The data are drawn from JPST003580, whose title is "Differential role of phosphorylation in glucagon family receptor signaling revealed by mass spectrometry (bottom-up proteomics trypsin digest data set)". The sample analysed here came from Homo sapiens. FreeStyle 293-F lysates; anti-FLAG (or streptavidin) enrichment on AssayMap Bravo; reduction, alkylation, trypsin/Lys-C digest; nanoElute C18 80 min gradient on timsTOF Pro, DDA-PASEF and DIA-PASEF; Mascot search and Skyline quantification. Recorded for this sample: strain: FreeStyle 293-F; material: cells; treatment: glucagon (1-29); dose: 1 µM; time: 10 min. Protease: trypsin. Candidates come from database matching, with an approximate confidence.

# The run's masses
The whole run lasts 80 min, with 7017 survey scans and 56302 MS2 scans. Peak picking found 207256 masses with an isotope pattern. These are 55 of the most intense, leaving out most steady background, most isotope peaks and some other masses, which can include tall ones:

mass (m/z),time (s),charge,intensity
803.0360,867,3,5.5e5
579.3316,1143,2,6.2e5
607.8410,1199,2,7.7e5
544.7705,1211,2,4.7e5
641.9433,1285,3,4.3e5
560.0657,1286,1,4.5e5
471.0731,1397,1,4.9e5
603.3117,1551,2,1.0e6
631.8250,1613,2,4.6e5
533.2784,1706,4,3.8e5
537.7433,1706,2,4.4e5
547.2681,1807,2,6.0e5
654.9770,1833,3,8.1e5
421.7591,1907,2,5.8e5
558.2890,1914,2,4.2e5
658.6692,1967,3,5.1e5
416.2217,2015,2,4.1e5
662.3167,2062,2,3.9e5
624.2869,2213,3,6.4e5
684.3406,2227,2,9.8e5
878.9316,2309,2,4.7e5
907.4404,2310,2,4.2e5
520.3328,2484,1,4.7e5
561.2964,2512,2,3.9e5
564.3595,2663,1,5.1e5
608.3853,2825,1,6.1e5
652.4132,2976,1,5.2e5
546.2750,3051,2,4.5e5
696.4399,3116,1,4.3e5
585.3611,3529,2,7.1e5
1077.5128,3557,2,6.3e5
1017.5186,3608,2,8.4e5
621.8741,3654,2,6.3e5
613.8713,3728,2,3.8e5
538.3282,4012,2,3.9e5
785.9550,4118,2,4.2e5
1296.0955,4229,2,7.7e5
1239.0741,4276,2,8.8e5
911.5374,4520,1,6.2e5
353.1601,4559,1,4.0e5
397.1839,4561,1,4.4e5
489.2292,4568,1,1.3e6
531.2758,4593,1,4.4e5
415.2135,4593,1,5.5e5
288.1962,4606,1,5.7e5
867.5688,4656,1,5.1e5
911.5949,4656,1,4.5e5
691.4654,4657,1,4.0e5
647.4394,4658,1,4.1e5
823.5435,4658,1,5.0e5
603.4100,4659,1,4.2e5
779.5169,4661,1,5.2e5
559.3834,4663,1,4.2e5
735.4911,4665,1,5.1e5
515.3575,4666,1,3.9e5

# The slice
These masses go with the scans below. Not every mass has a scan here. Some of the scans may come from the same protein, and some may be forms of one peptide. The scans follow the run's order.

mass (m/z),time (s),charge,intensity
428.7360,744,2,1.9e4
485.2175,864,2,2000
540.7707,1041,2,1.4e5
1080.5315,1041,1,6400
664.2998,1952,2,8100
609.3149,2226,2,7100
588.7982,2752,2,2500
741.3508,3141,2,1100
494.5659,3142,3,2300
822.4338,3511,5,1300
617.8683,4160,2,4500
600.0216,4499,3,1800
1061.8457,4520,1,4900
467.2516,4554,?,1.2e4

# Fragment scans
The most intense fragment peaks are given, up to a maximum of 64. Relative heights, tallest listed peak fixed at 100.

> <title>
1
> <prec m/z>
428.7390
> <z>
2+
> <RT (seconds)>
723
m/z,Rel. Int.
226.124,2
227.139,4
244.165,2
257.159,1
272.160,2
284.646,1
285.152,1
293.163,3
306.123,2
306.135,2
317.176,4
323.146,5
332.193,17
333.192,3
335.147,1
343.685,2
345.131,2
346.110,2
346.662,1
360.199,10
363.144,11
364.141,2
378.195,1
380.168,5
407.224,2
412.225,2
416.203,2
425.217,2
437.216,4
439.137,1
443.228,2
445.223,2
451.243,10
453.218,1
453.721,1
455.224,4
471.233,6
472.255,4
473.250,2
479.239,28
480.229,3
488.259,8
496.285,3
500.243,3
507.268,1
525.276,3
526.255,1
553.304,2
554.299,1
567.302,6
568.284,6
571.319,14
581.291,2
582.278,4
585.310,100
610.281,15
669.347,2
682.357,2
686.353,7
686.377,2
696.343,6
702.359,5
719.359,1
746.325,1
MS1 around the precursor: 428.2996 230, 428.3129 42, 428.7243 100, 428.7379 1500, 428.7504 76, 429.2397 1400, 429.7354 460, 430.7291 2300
Putative peptide: [Carbamidomethyl]-LTPQGQR
Match confidence: 85%
Peak identities: 244.17 is a2, 272.16 is b2, 284.65 is y5-NH3^2, 293.16 is y5^2, 343.69 is y6^2, 360.20 is y3, 471.23 is y4-NH3, 488.26 is y4, 554.30 is b5, 568.28 is y5-NH3, 585.31 is y5, 682.36 is b6, 686.35 is y6

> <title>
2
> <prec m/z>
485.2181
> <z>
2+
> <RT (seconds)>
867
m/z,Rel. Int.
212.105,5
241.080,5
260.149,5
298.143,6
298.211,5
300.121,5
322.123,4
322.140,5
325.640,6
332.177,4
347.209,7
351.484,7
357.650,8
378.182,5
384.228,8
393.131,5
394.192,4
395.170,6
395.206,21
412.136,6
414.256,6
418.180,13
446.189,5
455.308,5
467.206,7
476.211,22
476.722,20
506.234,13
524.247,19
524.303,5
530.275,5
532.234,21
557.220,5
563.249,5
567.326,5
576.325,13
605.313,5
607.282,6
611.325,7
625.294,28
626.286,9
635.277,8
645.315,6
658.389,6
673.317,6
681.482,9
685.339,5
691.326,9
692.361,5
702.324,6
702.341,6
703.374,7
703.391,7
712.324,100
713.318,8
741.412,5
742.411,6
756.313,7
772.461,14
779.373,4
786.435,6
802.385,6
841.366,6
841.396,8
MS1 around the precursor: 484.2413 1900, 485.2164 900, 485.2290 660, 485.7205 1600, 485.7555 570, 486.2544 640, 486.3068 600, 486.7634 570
Putative peptide: no confident match

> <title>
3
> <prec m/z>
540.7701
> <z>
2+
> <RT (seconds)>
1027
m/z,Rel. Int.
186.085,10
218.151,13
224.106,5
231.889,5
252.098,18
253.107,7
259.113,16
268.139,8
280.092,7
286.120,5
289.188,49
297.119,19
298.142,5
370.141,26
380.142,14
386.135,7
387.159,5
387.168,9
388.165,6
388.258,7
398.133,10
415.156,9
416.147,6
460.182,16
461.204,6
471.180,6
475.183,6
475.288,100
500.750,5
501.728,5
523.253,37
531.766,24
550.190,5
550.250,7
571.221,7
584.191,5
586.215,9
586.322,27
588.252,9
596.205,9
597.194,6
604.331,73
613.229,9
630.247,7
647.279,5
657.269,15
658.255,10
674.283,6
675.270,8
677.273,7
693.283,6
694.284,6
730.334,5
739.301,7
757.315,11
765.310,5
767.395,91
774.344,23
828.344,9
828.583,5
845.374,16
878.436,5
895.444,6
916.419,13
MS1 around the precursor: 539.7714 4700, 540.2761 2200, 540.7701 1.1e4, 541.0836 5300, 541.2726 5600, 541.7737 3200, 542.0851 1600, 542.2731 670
Putative peptide: [Carbamidomethyl]-QQYESVAAK
Match confidence: 85%
Peak identities: 186.09 is b1, 218.15 is y2, 289.19 is y3, 297.12 is b2-NH3, 380.14 is YES internal, 388.26 is y4, 460.18 is b3-NH3, 475.29 is y5, 531.77 is precursor-H2O^2, 586.32 is y6-H2O, 588.25 is b4-H2O, 604.33 is y6, 675.27 is b5-H2O, 693.28 is b5, 767.40 is y7, 774.34 is b6-H2O, 845.37 is b7-H2O, 878.44 is y8-NH3, 895.44 is y8, 916.42 is b8-H2O

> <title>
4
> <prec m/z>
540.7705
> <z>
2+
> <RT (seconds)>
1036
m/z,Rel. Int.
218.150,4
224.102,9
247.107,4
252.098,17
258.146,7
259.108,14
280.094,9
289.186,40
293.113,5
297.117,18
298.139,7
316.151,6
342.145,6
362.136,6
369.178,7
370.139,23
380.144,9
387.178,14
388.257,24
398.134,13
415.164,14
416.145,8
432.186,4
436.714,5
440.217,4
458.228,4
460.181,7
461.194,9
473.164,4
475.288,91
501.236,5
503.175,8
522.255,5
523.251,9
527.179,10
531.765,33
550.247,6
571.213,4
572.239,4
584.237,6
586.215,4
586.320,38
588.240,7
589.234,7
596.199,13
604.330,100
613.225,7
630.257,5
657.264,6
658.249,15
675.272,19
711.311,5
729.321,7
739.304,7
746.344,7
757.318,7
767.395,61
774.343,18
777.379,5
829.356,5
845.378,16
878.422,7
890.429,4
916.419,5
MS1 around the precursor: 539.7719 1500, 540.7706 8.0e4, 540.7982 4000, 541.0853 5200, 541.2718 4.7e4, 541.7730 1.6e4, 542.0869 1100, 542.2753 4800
The same precursor as scan 3 and at about the same time. Shared peaks include scan 3's y2, y3, y4, y5, y6 and y7.
Putative peptide: [Carbamidomethyl]-QQYESVAAK
Match confidence: 65%
Peak identities: 218.15 is y2, 258.15 is SVA internal, 289.19 is y3, 293.11 is YE internal, 297.12 is b2-NH3, 298.14 is ESV-H2O internal, 316.15 is ESV internal, 362.14 is YES-H2O internal, 380.14 is YES internal, 388.26 is y4, 460.18 is b3-NH3, 475.29 is y5, 531.77 is precursor-H2O^2, 586.32 is y6-H2O, 588.24 is b4-H2O, 604.33 is y6, 675.27 is b5-H2O, 767.40 is y7, 774.34 is b6-H2O, 845.38 is b7-H2O, 878.42 is y8-NH3, 916.42 is b8-H2O

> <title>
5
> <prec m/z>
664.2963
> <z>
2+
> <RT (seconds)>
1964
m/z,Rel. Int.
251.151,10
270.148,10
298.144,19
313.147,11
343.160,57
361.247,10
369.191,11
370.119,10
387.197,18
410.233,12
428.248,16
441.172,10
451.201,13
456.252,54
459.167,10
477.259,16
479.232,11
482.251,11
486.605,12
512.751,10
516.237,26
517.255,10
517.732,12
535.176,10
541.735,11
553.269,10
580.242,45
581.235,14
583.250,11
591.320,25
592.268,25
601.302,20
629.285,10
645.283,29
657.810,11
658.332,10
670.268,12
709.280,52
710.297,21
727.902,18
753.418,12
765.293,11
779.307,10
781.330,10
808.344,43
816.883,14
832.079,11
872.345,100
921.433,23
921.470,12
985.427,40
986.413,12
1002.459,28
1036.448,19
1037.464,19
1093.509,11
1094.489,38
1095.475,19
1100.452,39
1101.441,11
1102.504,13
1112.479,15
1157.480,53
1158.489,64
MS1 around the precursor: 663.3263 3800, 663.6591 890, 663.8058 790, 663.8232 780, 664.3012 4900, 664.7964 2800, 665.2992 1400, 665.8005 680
Putative peptide: [Carbamidomethyl]-LGDLYEEEM[Oxidation]R
Match confidence: 75%
Peak identities: 343.16 is b3, 387.20 is y3-CH4SO, 428.25 is a4, 451.20 is y3, 456.25 is b4, 516.24 is y4-CH4SO, 541.74 is y8-H2O^2, 580.24 is y4, 601.30 is b5-H2O, 645.28 is y5-CH4SO, 709.28 is y5, 808.34 is y6-CH4SO, 872.35 is y6, 921.43 is y7-CH4SO, 985.43 is y7, 1100.45 is y8, 1157.48 is y9, 1158.49 is y9 M+1

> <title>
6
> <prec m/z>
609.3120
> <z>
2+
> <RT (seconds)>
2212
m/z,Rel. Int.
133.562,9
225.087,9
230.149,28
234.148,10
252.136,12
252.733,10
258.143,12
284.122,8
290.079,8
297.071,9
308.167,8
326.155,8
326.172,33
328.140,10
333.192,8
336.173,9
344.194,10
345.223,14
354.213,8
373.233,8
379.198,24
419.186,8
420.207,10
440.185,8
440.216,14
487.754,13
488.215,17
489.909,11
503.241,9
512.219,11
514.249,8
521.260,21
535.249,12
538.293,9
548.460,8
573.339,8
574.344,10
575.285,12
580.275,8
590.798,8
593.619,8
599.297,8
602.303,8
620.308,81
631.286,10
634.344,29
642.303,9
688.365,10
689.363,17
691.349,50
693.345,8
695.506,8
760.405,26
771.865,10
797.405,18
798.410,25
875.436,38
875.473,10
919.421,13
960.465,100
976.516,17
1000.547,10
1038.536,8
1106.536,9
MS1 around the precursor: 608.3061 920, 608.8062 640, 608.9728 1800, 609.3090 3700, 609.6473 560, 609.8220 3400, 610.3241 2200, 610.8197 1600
Putative peptide: [Carbamidomethyl]-SIYYITGESK
Match confidence: 35%
Peak identities: 230.15 is a2, 234.15 is y2, 258.14 is b2, 420.21 is y4, 440.22 is IYY internal, 503.24 is y5-H2O, 521.26 is y5, 634.34 is y6, 797.41 is y7, 798.41 is b6, 960.47 is y8

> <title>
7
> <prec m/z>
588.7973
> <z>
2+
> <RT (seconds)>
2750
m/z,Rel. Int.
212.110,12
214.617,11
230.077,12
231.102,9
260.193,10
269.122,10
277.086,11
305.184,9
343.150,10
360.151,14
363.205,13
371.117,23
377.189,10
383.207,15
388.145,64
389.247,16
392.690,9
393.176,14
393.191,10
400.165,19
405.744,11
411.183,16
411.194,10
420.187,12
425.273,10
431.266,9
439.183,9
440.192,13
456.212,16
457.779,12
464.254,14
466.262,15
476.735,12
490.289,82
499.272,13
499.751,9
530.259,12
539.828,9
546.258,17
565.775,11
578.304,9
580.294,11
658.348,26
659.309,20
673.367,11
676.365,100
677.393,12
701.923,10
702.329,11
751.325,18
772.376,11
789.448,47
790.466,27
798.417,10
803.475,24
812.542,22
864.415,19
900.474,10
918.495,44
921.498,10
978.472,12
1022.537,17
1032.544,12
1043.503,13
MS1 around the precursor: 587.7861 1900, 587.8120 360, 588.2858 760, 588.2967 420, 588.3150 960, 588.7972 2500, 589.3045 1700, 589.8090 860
Putative peptide: [Carbamidomethyl]-SNELWTEIK
Match confidence: 85%
Peak identities: 260.19 is y2, 360.15 is a3, 371.12 is b3-NH3, 388.15 is b3, 490.29 is y4, 530.26 is ELWT internal, 580.29 is precursor-NH3^2, 658.35 is y5-H2O, 676.37 is y5, 789.45 is y6, 900.47 is y7-H2O, 918.50 is y7, 1032.54 is y8

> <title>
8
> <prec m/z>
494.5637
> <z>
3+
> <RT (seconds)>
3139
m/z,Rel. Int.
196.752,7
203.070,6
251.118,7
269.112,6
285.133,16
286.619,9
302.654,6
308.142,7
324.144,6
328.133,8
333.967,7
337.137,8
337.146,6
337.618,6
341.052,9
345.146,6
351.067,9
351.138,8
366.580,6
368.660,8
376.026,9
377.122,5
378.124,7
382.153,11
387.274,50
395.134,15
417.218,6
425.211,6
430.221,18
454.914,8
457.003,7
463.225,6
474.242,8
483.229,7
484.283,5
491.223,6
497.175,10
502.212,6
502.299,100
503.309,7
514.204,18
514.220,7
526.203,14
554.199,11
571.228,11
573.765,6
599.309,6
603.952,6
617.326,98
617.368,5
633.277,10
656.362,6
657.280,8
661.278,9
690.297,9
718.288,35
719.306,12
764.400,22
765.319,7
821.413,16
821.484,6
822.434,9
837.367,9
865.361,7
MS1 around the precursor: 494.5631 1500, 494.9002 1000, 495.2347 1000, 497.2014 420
Putative peptide: FHDNFGFDDLVR
Match confidence: 99%
Peak identities: 285.13 is b2, 351.14 is b6-NH3^2, 382.15 is b3-H2O, 387.27 is y3, 484.28 is y4-H2O, 497.18 is b4-NH3, 502.30 is y4, 514.20 is b4, 599.31 is y5-H2O, 617.33 is y5, 633.28 is a5, 661.28 is b5, 690.30 is a6, 718.29 is b6, 764.40 is y6, 821.41 is y7, 837.37 is a7, 865.36 is b7

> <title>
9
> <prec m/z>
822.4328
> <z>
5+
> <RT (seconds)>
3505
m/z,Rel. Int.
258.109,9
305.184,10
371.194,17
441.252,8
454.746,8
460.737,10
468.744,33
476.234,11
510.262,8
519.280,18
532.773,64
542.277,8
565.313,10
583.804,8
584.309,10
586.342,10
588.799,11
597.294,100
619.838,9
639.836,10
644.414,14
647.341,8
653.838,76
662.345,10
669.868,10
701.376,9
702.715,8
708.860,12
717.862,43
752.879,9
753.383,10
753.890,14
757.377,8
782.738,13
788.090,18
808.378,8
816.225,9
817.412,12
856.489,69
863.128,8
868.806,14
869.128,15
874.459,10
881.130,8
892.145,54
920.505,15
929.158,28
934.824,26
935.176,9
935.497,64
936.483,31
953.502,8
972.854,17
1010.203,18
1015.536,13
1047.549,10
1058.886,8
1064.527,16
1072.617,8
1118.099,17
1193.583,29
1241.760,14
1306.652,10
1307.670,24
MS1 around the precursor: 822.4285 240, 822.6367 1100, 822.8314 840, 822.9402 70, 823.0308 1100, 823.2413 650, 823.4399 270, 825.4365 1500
Putative peptide: [Carbamidomethyl]-KLHEEEIQELQAQIQEQHVQIDVDVSKPDLTAALR
Match confidence: 15%
Alternative assignments: KLH[Carbamidomethyl]EEEIQELQAQIQEQHVQIDVDVSKPDLTAALR, 15%
The fragments leave the site open.
Peak identities, assuming the first: 258.11 is QE internal, 371.19 is EIQ internal, 468.74 is b7^2, 532.77 is b8^2, 565.31 is b4, 597.29 is b9^2, 644.41 is y6, 653.84 is b10^2, 708.86 is b11-H2O^2, 717.86 is b11^2, 753.38 is b12^2, 753.89 is b12^2 M+1, 788.09 is y21^3, 817.41 is b13^2, 856.49 is y8, 892.15 is y24^3, 920.51 is y17^2, 934.82 is y25^3, 936.48 is b7, 1015.54 is y27^3, 1064.53 is b8, 1193.58 is b9, 1306.65 is b10

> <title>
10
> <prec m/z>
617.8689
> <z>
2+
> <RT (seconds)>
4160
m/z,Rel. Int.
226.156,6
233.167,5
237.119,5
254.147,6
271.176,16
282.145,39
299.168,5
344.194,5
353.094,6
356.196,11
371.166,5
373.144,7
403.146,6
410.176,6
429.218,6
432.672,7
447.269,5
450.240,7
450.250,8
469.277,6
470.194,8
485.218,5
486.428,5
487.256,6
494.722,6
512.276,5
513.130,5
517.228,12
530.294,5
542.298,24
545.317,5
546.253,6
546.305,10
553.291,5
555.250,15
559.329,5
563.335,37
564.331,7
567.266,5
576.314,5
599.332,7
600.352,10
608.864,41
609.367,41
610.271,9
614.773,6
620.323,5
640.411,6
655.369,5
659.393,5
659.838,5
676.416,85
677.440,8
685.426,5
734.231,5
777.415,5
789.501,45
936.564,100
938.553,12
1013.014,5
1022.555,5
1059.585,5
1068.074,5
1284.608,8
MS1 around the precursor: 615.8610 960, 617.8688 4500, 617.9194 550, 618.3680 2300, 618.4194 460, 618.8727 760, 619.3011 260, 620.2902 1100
Putative peptide: [Carbamidomethyl]-QIFILLFQR
Match confidence: 55%
Peak identities: 271.18 is a2, 282.15 is b2-NH3, 299.17 is b2, 429.22 is b3-NH3, 450.25 is y3, 542.30 is b4-NH3, 546.31 is y4-NH3, 559.33 is b4, 563.34 is y4, 608.86 is precursor-H2O^2, 609.37 is precursor-NH3^2, 655.37 is b5-NH3, 659.39 is y5-NH3, 676.42 is y5, 789.50 is y6, 936.56 is y7

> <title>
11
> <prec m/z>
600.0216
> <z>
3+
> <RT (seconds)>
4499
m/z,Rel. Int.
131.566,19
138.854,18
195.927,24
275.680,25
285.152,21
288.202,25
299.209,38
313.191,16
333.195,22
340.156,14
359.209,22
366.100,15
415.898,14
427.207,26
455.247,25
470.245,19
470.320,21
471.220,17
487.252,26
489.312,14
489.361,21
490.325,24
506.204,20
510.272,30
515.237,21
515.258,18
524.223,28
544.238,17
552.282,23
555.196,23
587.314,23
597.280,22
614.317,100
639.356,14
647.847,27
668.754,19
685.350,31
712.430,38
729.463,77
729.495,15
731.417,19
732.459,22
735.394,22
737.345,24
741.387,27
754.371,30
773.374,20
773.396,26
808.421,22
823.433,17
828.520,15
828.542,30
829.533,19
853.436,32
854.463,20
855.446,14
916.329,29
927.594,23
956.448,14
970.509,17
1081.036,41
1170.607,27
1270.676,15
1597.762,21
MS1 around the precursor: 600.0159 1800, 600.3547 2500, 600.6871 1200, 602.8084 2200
Putative peptide: [Carbamidomethyl]-LNTEVASVVVQLLSIR
Match confidence: 75%
Peak identities: 285.15 is b2, 288.20 is y2, 487.25 is a4, 515.24 is b4, 597.28 is b5-NH3, 614.32 is b5, 685.35 is b6, 712.43 is y6-NH3, 729.46 is y6, 754.37 is b7-H2O, 828.52 is y7, 853.44 is b8-H2O, 927.59 is y8, 970.51 is b9

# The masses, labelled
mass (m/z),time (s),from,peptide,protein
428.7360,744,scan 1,[Carbamidomethyl]-LTPQGQR,RPS19
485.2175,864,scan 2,not assigned,-
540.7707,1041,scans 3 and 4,[Carbamidomethyl]-QQYESVAAK,VIM
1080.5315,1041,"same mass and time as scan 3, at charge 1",[Carbamidomethyl]-QQYESVAAK,VIM
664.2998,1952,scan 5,[Carbamidomethyl]-LGDLYEEEM[Oxidation]R (uncertain),"VIM, if the peptide is right"
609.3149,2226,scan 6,[Carbamidomethyl]-SIYYITGESK (only a guess),"HSP90AB1 (or a close relative), if the peptide is right"
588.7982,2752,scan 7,[Carbamidomethyl]-SNELWTEIK,CSE1L
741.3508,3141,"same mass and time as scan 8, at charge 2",FHDNFGFDDLVR,HAX1
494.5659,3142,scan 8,FHDNFGFDDLVR,HAX1
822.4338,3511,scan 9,[Carbamidomethyl]-KLHEEEIQELQAQIQEQHVQIDVDVSKPDLTAALR (only a guess),"VIM, if the peptide is right"
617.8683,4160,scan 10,[Carbamidomethyl]-QIFILLFQR (uncertain),"CSE1L, if the peptide is right"
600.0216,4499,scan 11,[Carbamidomethyl]-LNTEVASVVVQLLSIR (uncertain),"IRS4, if the peptide is right"
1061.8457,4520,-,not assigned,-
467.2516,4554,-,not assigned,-